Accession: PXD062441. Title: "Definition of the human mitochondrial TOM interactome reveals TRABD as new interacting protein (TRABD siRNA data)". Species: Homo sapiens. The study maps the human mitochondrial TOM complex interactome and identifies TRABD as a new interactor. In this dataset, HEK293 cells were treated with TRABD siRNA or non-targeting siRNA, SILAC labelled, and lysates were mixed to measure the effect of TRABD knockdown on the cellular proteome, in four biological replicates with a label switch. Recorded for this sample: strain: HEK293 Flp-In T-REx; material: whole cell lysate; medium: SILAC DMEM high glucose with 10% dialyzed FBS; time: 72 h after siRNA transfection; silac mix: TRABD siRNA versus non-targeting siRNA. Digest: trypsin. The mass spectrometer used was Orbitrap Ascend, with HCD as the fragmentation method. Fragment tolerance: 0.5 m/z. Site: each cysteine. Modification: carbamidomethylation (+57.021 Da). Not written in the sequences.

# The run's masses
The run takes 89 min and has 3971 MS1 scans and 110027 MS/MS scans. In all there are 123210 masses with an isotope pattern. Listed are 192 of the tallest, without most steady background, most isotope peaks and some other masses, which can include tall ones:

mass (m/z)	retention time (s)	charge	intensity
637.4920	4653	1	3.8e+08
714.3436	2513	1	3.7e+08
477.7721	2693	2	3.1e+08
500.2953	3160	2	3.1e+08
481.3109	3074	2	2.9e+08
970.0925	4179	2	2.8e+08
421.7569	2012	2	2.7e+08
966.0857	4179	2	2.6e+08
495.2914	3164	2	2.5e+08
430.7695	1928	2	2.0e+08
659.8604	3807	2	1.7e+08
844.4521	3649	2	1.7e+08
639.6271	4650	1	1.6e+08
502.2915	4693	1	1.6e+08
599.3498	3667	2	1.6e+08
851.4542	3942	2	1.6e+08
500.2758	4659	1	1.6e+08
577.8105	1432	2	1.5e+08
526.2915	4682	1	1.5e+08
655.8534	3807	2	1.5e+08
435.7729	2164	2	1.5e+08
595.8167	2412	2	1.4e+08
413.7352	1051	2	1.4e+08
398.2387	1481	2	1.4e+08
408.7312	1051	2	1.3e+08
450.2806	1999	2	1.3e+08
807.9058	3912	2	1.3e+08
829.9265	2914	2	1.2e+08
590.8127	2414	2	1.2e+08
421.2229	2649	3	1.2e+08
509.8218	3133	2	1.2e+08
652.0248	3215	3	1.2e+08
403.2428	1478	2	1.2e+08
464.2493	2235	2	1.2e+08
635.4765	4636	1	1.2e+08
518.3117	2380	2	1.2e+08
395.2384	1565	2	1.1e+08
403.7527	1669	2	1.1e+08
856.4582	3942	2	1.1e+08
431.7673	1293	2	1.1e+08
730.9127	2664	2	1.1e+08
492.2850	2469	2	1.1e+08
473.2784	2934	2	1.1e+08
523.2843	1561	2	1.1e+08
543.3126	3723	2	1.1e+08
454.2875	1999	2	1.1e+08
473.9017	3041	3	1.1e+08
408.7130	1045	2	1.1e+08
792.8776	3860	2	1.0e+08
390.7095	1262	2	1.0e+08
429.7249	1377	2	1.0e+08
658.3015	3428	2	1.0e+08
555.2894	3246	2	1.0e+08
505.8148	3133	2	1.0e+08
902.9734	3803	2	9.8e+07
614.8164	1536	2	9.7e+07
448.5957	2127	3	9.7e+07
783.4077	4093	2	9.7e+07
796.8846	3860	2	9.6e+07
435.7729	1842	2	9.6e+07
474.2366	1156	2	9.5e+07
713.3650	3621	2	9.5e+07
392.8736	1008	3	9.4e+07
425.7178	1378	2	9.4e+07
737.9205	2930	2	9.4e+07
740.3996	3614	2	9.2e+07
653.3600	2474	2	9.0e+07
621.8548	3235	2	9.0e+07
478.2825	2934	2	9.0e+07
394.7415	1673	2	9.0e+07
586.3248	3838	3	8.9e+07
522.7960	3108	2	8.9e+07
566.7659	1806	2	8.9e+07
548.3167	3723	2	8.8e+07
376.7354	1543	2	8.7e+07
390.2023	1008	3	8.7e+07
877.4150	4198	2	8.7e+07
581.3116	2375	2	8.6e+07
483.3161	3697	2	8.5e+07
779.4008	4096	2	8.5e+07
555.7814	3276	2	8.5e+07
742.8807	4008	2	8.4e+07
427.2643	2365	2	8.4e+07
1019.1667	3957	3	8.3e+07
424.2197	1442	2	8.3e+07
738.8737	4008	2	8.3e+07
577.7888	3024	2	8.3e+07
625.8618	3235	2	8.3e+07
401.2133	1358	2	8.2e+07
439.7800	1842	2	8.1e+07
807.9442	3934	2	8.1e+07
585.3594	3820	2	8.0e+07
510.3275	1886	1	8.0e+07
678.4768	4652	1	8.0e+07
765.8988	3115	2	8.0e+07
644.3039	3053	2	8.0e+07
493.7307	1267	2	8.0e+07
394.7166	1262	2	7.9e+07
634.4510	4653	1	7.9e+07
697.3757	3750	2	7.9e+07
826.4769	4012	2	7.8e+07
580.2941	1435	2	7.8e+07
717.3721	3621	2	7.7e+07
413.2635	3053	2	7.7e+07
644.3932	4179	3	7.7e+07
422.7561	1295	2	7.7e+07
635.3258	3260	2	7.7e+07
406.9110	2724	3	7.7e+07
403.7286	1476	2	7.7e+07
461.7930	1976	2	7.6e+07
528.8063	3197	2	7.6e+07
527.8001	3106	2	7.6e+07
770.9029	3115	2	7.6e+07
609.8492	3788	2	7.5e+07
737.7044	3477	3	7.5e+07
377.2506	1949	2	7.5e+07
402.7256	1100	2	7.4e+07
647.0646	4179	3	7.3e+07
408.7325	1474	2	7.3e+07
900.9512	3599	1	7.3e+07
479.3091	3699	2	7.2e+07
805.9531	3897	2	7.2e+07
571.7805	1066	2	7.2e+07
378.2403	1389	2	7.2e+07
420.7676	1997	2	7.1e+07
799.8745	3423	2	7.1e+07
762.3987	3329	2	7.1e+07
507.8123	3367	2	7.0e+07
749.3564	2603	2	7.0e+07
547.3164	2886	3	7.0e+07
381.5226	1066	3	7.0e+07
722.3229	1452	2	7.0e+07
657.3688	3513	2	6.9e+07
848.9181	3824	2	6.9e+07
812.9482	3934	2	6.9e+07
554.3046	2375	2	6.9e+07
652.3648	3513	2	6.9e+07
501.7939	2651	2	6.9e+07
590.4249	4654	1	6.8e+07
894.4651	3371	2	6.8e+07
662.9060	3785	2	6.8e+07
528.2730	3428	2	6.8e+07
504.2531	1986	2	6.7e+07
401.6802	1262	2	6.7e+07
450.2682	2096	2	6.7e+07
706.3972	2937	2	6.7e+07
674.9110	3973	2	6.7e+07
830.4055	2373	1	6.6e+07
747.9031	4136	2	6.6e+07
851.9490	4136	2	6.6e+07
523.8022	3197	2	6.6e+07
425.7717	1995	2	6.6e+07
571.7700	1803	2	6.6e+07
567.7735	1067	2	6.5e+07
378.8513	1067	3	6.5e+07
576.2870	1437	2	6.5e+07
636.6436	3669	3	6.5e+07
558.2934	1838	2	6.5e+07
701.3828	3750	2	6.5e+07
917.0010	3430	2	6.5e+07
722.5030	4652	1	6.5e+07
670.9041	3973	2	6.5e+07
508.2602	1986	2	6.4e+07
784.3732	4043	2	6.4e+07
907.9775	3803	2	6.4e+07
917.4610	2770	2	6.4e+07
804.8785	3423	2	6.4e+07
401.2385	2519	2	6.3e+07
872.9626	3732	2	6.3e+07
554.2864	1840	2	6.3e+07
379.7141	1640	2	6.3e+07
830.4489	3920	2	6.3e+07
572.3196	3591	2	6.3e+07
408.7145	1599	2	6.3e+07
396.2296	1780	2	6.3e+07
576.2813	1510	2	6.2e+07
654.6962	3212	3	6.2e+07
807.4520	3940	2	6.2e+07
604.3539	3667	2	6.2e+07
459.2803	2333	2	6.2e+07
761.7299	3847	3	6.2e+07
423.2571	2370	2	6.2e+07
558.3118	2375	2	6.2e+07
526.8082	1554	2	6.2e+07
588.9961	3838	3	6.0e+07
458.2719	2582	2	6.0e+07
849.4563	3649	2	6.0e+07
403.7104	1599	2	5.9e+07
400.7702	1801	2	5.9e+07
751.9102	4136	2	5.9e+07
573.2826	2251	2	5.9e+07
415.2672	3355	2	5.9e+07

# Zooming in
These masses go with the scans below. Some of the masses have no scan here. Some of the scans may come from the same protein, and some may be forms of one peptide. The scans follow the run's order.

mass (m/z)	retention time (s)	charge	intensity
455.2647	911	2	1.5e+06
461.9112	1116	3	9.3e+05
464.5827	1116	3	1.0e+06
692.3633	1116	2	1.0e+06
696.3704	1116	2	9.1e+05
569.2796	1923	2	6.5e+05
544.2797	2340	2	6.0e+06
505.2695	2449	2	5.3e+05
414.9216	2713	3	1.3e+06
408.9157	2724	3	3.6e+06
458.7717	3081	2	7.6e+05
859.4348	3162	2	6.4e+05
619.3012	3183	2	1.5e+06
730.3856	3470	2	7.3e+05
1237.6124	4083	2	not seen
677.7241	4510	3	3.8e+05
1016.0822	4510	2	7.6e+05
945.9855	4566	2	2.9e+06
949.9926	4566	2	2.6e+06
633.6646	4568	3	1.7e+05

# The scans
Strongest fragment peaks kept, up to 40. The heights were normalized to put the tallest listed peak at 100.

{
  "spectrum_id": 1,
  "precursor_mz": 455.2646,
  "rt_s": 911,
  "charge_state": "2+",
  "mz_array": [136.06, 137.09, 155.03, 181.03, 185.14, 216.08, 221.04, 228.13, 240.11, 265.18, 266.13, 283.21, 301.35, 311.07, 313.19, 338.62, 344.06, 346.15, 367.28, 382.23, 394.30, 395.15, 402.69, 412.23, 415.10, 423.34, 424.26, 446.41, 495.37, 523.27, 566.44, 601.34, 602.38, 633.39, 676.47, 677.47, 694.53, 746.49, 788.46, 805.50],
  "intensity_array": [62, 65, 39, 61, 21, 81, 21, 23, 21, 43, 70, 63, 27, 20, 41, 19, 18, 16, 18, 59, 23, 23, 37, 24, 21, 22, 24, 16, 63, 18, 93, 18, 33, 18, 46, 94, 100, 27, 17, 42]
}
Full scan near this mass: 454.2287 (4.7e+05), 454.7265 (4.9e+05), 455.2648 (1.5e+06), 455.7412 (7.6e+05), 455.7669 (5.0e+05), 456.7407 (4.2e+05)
Likeliest peptide: SQQALVQK(+8.01) 0.99
From: ATP synthase peripheral stalk subunit b, mitochondrial (ATP5PB, P24539)
Fragment ions:
- y1-H2O, 137.09
- y1, 155.03
- b2, 216.08
- y2-H2O, 265.18
- y2, 283.21
- b3, 344.06
- y3, 382.23
- y7 2+, 412.23
- b4, 415.10
- prec-H2O 2+, 446.41
- y4, 495.37
- y5, 566.44
- y6, 694.53

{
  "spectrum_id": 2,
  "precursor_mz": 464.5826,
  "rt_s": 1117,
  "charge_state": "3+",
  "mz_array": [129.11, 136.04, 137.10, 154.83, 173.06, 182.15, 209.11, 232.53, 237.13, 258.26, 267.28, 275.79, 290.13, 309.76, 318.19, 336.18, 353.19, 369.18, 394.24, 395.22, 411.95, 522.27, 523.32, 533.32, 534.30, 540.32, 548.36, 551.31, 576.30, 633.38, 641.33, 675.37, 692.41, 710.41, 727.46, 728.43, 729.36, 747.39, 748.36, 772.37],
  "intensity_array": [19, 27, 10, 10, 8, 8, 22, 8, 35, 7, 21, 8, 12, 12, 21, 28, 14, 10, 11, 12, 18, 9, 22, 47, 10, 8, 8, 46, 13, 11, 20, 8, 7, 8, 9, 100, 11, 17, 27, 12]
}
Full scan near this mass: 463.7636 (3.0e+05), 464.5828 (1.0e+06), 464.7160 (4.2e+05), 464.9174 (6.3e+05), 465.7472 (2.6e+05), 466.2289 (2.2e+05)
Likeliest peptide: HVVQSISTQQEK(+8.01) 0.99
From: ATP synthase peripheral stalk subunit b, mitochondrial (ATP5PB, P24539)
Fragment ions:
- a2, 209.11
- b4 2+, 232.53
- b2, 237.13
- b3-H2O, 318.19
- b3, 336.18
- y3-H2O, 394.24
- y3-NH3, 395.22
- y4-H2O, 522.27
- a5 or y4-NH3, 523.32
- b5-H2O, 533.32
- y4, 540.32
- b5, 551.31
- y5, 641.33
- y6, 728.43
- y6 iso1, 729.36

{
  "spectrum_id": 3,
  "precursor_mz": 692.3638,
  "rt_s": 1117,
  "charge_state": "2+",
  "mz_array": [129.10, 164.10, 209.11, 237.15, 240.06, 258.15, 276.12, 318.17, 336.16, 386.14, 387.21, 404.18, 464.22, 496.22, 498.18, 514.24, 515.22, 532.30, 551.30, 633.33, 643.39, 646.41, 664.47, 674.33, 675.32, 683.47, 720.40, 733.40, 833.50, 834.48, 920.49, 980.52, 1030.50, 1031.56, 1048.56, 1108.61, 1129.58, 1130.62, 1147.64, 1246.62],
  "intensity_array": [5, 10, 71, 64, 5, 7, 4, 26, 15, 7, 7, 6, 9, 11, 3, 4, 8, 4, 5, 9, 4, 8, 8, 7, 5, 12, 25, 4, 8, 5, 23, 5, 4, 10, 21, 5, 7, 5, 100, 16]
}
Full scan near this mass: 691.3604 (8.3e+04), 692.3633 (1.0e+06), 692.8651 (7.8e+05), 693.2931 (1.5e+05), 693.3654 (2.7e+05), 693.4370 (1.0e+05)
Compared with scan 2, the neutral mass is about 8.01 Da lighter. Recurring here: scan 2's b2, b3 and b5. Moved by the same mass: scan 2's y4 to 532.30, y5 to 633.33, y6 to 720.40.
Likeliest peptide: HVVQSISTQQEK 0.99
From: ATP synthase peripheral stalk subunit b, mitochondrial (ATP5PB, P24539)
Fragment ions:
- y1-H2O, 129.10
- a2, 209.11
- b2, 237.15
- y2-H2O, 258.15
- y2, 276.12
- b3-H2O, 318.17
- b3, 336.16
- y3-H2O, 386.14
- y3, 404.18
- b4, 464.22
- y4-H2O, 514.24
- y4-NH3, 515.22
- y4, 532.30
- b5, 551.30
- y5, 633.33
- b6-H2O, 646.41
- b6, 664.47
- prec-H2O 2+, 683.47
- y6, 720.40
- b7-H2O, 733.40
- y7, 833.50
- y8, 920.49
- b9, 980.52
- y9-H2O, 1030.50
- y9-NH3, 1031.56
- y9, 1048.56
- b10, 1108.61
- y10-H2O, 1129.58
- y10, 1147.64
- y11, 1246.62

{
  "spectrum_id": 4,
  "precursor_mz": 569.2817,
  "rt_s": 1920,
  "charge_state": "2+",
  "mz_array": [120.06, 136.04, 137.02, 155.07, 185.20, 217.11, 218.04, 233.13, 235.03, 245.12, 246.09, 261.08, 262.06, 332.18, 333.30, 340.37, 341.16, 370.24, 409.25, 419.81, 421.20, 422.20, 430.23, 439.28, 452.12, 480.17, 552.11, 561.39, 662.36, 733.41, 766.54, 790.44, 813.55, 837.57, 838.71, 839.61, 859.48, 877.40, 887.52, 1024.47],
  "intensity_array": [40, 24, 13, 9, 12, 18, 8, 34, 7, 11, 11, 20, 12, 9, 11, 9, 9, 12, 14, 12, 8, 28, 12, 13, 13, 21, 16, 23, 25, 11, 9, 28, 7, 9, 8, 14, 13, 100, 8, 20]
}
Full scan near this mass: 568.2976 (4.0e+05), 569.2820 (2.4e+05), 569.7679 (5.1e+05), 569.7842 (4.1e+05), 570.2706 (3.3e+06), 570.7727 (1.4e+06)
Likeliest peptide: LFSGATMASSR(+10.01) 0.99
From: Mitochondrial dicarboxylate carrier (SLC25A10, Q9UBX3)
Fragment ions:
- imm F, 120.06
- y1, 185.20
- a2, 233.13
- b2, 261.08
- y4, 430.23
- y9 2+, 439.28
- y5, 561.39
- y6, 662.36
- y7, 733.41
- y8, 790.44
- y9-H2O, 859.48
- y9, 877.40
- y10, 1024.47

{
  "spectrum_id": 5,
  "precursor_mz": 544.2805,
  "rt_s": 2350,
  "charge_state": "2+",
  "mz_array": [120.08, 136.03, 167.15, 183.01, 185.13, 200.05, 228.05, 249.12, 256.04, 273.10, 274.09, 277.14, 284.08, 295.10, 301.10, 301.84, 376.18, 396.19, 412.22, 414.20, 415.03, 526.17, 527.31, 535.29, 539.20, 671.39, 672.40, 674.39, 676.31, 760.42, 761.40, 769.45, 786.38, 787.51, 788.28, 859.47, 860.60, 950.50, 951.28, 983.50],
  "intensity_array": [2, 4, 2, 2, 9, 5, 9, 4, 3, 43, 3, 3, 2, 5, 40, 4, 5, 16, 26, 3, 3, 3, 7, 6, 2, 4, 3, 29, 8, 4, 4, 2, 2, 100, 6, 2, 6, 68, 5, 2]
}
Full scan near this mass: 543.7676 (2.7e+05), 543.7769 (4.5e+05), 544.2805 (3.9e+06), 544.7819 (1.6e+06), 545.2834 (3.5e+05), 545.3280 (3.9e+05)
Likeliest peptide: HYLFDVQR(+10.01) 0.99
From: ATP synthase peripheral stalk subunit b, mitochondrial (ATP5PB, P24539)
Fragment ions:
- imm F, 120.08
- imm Y, 136.03
- y1-H2O, 167.15
- y1, 185.13
- a2, 273.10
- b2-NH3, 284.08
- y2-H2O, 295.10
- b2, 301.10
- b3-H2O, 396.19
- y3, 412.22
- b3, 414.20
- y4, 527.31
- prec-H2O 2+, 535.29
- y5, 674.39
- b5, 676.31
- y6-H2O, 769.45
- y6, 787.51
- y7, 950.50

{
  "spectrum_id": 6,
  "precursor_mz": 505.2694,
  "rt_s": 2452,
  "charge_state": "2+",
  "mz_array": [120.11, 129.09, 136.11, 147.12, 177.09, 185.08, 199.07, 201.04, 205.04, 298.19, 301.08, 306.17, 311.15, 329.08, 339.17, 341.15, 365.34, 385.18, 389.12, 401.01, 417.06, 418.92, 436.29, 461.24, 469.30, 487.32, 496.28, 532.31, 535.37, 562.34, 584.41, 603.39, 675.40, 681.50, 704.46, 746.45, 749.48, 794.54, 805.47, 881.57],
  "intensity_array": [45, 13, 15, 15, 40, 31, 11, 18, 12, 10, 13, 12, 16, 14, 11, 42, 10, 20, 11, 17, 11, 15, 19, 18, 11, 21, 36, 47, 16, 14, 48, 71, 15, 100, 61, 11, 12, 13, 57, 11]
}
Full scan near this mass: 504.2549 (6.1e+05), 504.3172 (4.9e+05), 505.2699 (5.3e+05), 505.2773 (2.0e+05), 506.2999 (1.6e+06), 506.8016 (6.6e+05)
Likeliest peptide: GFTTAAYLR(+10.01) 0.99
From: Isoform 2 of Myc-associated zinc finger protein (MAZ, P56270-2)
Fragment ions:
- imm F, 120.11
- imm Y, 136.11
- a2, 177.09
- y1, 185.08
- b2, 205.04
- y2, 298.19
- b3, 306.17
- b4-H2O, 389.12
- y3, 461.24
- prec-H2O 2+, 496.28
- y4, 532.31
- y5, 603.39
- y6, 704.46
- y7, 805.47

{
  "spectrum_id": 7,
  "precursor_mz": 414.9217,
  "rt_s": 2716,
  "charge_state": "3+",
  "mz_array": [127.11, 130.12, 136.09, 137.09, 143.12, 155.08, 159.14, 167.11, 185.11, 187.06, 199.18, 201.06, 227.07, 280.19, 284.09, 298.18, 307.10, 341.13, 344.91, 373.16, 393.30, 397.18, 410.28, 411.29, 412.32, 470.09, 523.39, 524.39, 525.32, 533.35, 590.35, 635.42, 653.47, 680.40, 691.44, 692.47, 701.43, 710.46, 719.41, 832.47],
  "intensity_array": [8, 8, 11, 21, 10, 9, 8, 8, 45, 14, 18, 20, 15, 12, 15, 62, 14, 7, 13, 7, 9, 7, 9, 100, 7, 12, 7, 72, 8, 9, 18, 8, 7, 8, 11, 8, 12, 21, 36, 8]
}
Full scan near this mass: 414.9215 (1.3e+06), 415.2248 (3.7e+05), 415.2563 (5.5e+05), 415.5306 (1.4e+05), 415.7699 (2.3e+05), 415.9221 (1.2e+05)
Likeliest peptide: K(+8.01)LGPEGELLIR(+10.01) 0.99
From: Neutral amino acid transporter B(0) (SLC1A5, Q15758)
Fragment ions:
- y1-H2O, 167.11
- y1, 185.11
- y2-H2O, 280.19
- y2, 298.18
- b3, 307.10
- y3-H2O, 393.30
- y3, 411.29
- y3 iso1, 412.32
- y4, 524.39
- y4 iso1, 525.32
- b5, 533.35
- b6, 590.35
- y5-H2O, 635.42
- y5, 653.47
- b7-H2O, 701.43
- y6, 710.46
- b7, 719.41
- b8, 832.47

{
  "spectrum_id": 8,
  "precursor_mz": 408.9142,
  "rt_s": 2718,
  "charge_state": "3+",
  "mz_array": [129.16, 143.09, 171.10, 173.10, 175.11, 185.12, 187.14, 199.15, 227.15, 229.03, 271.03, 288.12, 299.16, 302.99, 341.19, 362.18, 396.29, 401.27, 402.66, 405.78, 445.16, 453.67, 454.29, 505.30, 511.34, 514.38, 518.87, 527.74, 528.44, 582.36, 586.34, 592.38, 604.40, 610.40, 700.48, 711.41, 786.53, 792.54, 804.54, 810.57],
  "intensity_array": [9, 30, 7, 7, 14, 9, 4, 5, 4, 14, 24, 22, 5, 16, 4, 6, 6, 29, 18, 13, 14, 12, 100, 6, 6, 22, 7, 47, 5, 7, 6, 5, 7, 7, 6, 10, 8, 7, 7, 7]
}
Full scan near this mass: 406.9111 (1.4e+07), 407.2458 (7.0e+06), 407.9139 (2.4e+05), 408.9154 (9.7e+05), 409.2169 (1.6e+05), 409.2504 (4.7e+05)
Likeliest peptide: unknown

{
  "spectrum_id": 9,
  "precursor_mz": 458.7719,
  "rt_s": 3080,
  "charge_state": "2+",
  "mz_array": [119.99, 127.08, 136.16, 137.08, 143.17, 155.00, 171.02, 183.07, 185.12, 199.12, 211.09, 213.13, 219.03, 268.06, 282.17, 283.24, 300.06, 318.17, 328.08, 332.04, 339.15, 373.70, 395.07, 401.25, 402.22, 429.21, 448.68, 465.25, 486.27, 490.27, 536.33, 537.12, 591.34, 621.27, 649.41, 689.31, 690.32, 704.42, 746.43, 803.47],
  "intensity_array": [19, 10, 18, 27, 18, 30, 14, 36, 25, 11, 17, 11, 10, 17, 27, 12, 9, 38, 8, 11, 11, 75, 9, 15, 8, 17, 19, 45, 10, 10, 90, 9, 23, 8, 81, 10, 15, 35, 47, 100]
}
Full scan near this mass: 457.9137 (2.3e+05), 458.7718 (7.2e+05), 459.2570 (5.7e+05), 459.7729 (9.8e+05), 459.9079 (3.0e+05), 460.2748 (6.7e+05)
Likeliest peptide: LGPLAFYK(+8.01) 0.99
From: Mitochondrial dicarboxylate carrier (SLC25A10, Q9UBX3)
Fragment ions:
- imm F, 119.99
- imm Y, 136.16
- y1-H2O, 137.08
- a2, 143.17
- y1, 155.00
- b2, 171.02
- b3, 268.06
- y2, 318.17
- y6 2+, 373.70
- y3, 465.25
- y4, 536.33
- y5, 649.41
- y6, 746.43
- y7, 803.47

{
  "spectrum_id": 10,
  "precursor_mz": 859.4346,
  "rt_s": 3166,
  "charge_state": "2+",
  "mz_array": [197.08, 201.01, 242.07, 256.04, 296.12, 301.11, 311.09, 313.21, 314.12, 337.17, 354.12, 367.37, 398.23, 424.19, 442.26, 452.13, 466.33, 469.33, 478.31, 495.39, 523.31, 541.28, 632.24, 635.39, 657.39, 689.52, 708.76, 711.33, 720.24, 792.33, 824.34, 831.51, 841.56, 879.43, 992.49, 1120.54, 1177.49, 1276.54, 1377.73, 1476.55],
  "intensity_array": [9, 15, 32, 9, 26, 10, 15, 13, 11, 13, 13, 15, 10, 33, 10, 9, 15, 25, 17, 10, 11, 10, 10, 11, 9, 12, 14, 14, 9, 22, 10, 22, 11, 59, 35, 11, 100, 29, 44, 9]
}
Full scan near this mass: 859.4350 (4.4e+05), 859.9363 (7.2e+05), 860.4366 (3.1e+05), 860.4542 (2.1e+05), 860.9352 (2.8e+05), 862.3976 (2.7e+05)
Likeliest peptide: GALVTVGQLSCYDQAK(+8.01) 0.99
From: Mitochondrial dicarboxylate carrier (SLC25A10, Q9UBX3)
Fragment ions:
- b3, 242.07
- a4, 313.21
- y3-NH3, 337.17
- y3, 354.12
- b5-H2O, 424.19
- b5, 442.26
- y4-NH3, 452.13
- y4, 469.33
- b6-H2O, 523.31
- b6, 541.28
- y5, 632.24
- y12 2+, 689.52
- y6, 792.33
- y7, 879.43
- y8, 992.49
- y9, 1120.54
- y10, 1177.49
- y11, 1276.54
- y12, 1377.73
- y13, 1476.55

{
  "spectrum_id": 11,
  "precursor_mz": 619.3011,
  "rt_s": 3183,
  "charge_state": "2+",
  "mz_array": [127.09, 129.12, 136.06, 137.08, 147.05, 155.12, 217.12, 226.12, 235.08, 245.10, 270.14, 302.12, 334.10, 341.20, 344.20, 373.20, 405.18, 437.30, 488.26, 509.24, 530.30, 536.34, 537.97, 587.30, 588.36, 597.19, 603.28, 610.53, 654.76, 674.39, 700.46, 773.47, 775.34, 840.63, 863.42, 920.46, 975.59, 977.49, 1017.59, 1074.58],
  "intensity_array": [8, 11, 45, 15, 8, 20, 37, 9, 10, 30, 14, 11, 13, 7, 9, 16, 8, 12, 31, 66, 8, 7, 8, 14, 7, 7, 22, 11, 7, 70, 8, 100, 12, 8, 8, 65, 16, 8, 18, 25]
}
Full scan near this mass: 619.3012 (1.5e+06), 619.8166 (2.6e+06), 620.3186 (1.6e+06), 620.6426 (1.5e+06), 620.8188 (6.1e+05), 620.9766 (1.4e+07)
Likeliest peptide: YGPFVADFADK(+8.01) 0.99
From: ATP synthase peripheral stalk subunit b, mitochondrial (ATP5PB, P24539)
Fragment ions:
- y1, 155.12
- y2, 270.14
- y5 2+, 302.12
- y3, 341.20
- a4, 437.30
- y4, 488.26
- y9 2+, 509.24
- a5, 536.34
- y10 2+, 537.97
- y5, 603.28
- prec-H2O 2+, 610.53
- y6, 674.39
- y7, 773.47
- y8, 920.46
- y9, 1017.59
- y10, 1074.58

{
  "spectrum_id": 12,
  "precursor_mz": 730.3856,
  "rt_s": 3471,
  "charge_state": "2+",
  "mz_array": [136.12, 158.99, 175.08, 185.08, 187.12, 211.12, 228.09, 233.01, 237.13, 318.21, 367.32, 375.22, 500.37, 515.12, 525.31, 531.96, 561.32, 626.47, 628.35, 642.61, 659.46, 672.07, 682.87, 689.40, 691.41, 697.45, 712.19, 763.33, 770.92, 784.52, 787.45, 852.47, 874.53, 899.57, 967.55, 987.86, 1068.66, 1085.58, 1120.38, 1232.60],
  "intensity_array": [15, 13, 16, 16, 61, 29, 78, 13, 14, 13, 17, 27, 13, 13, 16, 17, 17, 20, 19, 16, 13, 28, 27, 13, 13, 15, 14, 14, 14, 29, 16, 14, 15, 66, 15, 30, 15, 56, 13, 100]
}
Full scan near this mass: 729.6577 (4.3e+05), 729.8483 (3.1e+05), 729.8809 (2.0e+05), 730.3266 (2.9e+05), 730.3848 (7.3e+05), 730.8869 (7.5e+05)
Likeliest peptide: VQFWDSATGTLVK(+8.01) 0.99
From: U3 small nucleolar RNA-associated protein 4 homolog (UTP4, Q969X6)
Fragment ions:
- imm W, 158.99
- b2-NH3, 211.12
- b2, 228.09
- y2-NH3, 237.13
- y3, 367.32
- b3, 375.22
- y5, 525.31
- b4, 561.32
- y6, 626.47
- y7, 697.45
- b6, 763.33
- y8, 784.52
- y9, 899.57
- y10-NH3, 1068.66
- y10, 1085.58
- y11, 1232.60

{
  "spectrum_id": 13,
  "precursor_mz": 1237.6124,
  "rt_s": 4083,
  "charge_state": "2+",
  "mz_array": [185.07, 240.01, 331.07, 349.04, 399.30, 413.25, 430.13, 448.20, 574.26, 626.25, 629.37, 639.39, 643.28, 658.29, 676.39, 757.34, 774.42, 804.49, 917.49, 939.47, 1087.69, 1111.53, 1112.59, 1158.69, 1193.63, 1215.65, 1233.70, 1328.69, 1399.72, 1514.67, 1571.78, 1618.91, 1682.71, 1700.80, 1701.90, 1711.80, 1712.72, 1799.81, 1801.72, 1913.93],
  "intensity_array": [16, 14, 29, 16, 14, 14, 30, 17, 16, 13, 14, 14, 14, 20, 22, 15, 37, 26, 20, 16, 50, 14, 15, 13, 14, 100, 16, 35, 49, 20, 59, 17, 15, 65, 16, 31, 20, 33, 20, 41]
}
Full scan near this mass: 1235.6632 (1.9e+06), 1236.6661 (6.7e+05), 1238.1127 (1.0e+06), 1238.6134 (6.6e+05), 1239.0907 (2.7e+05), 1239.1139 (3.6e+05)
Likeliest peptide: SCTVLNVEGDALGAGLLQNYVDR(+10.01) 0.99
From: Neutral amino acid transporter B(0) (SLC1A5, Q15758)
Fragment ions:
- y1, 185.07
- b3-H2O, 331.07
- b3, 349.04
- y3, 399.30
- b4-H2O, 430.13
- b4, 448.20
- b6-NH3 or y5-H2O, 658.29
- y5, 676.39
- b7-NH3, 757.34
- b7, 774.42
- y6, 804.49
- y7, 917.49
- y9, 1087.69
- y10, 1158.69
- y11, 1215.65
- y12, 1328.69
- y13, 1399.72
- y14, 1514.67
- y15, 1571.78
- y16, 1700.80
- y16 iso1, 1701.90
- y17, 1799.81
- y18, 1913.93

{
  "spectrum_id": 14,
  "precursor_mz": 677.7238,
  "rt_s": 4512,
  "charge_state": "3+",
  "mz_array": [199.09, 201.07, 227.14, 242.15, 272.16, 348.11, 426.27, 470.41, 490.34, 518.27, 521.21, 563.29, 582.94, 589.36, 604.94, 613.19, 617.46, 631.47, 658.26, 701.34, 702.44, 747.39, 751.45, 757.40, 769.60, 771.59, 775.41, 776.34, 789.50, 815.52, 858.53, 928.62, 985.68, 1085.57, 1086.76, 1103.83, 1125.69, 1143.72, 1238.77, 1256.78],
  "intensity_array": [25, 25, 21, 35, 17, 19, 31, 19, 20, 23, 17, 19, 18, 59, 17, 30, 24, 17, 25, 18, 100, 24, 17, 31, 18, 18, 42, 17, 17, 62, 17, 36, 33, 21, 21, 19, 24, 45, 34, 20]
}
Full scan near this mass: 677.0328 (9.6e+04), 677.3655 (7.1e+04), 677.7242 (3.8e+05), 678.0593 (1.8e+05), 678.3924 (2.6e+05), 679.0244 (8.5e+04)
Likeliest peptide: TGVTGPYVLGTGLILYALSK(+8.01) 0.99
From: ATP synthase peripheral stalk subunit b, mitochondrial (ATP5PB, P24539)
Fragment ions:
- y2, 242.15
- y4, 426.27
- y5, 589.36
- b7-H2O, 658.26
- y6, 702.44
- a8, 747.39
- b8-H2O, 757.40
- b8, 775.41
- b8 iso1, 776.34
- y7, 815.52
- y8, 928.62
- y9, 985.68
- b12-H2O, 1085.57
- y11-H2O, 1125.69
- y11, 1143.72
- y12, 1256.78

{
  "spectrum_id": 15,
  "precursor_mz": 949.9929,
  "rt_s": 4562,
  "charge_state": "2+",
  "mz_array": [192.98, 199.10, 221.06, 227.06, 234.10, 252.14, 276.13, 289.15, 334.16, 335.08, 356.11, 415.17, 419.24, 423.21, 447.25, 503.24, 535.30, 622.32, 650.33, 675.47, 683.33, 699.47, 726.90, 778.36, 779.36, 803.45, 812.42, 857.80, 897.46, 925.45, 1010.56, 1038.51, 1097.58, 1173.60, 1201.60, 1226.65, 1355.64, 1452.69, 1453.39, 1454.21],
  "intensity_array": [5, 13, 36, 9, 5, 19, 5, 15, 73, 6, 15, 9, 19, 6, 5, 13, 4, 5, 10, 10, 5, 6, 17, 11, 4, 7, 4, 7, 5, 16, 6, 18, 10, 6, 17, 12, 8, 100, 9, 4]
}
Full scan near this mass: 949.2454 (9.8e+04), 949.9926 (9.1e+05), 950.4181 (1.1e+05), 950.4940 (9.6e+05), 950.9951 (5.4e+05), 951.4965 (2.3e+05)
Likeliest peptide: YGLIPEEFFQFLYPK(+8.01) 0.99
From: ATP synthase peripheral stalk subunit b, mitochondrial (ATP5PB, P24539)
Fragment ions:
- a2, 192.98
- b2, 221.06
- y2-H2O, 234.10
- y2, 252.14
- b3, 334.16
- y3, 415.17
- a4, 419.24
- b4, 447.25
- y5, 675.47
- y11 2+, 726.90
- y6, 803.45
- y8, 1097.58
- y9, 1226.65
- y10, 1355.64
- y11, 1452.69

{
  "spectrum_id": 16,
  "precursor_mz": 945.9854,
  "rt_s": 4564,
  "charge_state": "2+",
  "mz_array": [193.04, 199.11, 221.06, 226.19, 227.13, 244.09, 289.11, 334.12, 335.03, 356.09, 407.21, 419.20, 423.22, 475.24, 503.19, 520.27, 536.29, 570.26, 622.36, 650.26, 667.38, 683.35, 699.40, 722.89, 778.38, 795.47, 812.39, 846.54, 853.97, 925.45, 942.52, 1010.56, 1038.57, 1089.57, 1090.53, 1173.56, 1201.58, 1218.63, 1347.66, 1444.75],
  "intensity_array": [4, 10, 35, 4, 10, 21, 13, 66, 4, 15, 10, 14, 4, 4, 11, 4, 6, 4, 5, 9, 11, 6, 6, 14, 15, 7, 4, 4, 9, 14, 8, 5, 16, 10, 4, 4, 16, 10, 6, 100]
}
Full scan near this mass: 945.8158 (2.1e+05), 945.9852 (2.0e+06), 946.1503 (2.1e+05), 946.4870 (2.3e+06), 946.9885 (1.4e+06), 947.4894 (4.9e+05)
Against scan 15, the neutral mass is about 8.01 Da lighter. The peaks in common include that scan's b2 and b3. Moved by the same mass: scan 15's y2 to 244.09, y3 to 407.21, y5 to 667.38, y6 to 795.47, y8 to 1089.57.
Likeliest peptide: YGLIPEEFFQFLYPK 0.99
From: ATP synthase peripheral stalk subunit b, mitochondrial (ATP5PB, P24539)
Fragment ions:
- a2, 193.04
- b2, 221.06
- y2-H2O, 226.19
- y2-NH3, 227.13
- y2, 244.09
- b3, 334.12
- y3, 407.21
- a4, 419.20
- y4-NH3, 503.19
- y4, 520.27
- y5-NH3, 650.26
- y5, 667.38
- y11 2+, 722.89
- y6-NH3, 778.38
- y6, 795.47
- y7-NH3, 925.45
- y7, 942.52
- y8, 1089.57
- y8 iso1, 1090.53
- y9-NH3, 1201.58
- y9, 1218.63
- y10, 1347.66
- y11, 1444.75

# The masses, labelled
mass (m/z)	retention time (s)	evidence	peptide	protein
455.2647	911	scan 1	SQQALVQK(+8.01)	ATP5PB
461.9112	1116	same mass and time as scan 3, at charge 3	HVVQSISTQQEK	ATP5PB
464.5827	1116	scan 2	HVVQSISTQQEK(+8.01)	ATP5PB
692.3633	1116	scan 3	HVVQSISTQQEK	ATP5PB
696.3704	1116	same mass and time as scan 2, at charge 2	HVVQSISTQQEK(+8.01)	ATP5PB
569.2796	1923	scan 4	LFSGATMASSR(+10.01)	SLC25A10
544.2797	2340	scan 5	HYLFDVQR(+10.01)	ATP5PB
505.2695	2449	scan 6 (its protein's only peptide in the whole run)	GFTTAAYLR(+10.01)	MAZ (rests on one peptide)
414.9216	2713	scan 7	K(+8.01)LGPEGELLIR(+10.01)	SLC1A5
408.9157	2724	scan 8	unknown	-
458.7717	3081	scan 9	LGPLAFYK(+8.01)	SLC25A10
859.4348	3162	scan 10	GALVTVGQLSCYDQAK(+8.01)	SLC25A10
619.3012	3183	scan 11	YGPFVADFADK(+8.01)	ATP5PB
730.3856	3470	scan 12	VQFWDSATGTLVK(+8.01)	UTP4
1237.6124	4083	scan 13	SCTVLNVEGDALGAGLLQNYVDR(+10.01)	SLC1A5
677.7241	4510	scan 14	TGVTGPYVLGTGLILYALSK(+8.01)	ATP5PB
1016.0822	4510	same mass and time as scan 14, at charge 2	TGVTGPYVLGTGLILYALSK(+8.01)	ATP5PB
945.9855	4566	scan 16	YGLIPEEFFQFLYPK	ATP5PB
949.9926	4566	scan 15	YGLIPEEFFQFLYPK(+8.01)	ATP5PB
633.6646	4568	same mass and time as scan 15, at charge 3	YGLIPEEFFQFLYPK(+8.01)	ATP5PB

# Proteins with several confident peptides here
- Scans 1, 2, 3, 5, 11, 14, 15 and 16: 6 peptides of ATP synthase peripheral stalk subunit b, mitochondrial (ATP5PB, P24539). These scans cover residues 56-90, 116-126, 155-162, 164-171 and 222-233 of its 256 residues.
- Scans 4, 9 and 10: 3 peptides of Mitochondrial dicarboxylate carrier (SLC25A10, Q9UBX3). These scans cover residues 160-186 and 247-254 of its 287 residues.
- Scans 7 and 13: 2 peptides of Neutral amino acid transporter B(0) (SLC1A5, Q15758). These scans cover residues 247-257 and 466-488 of its 541 residues.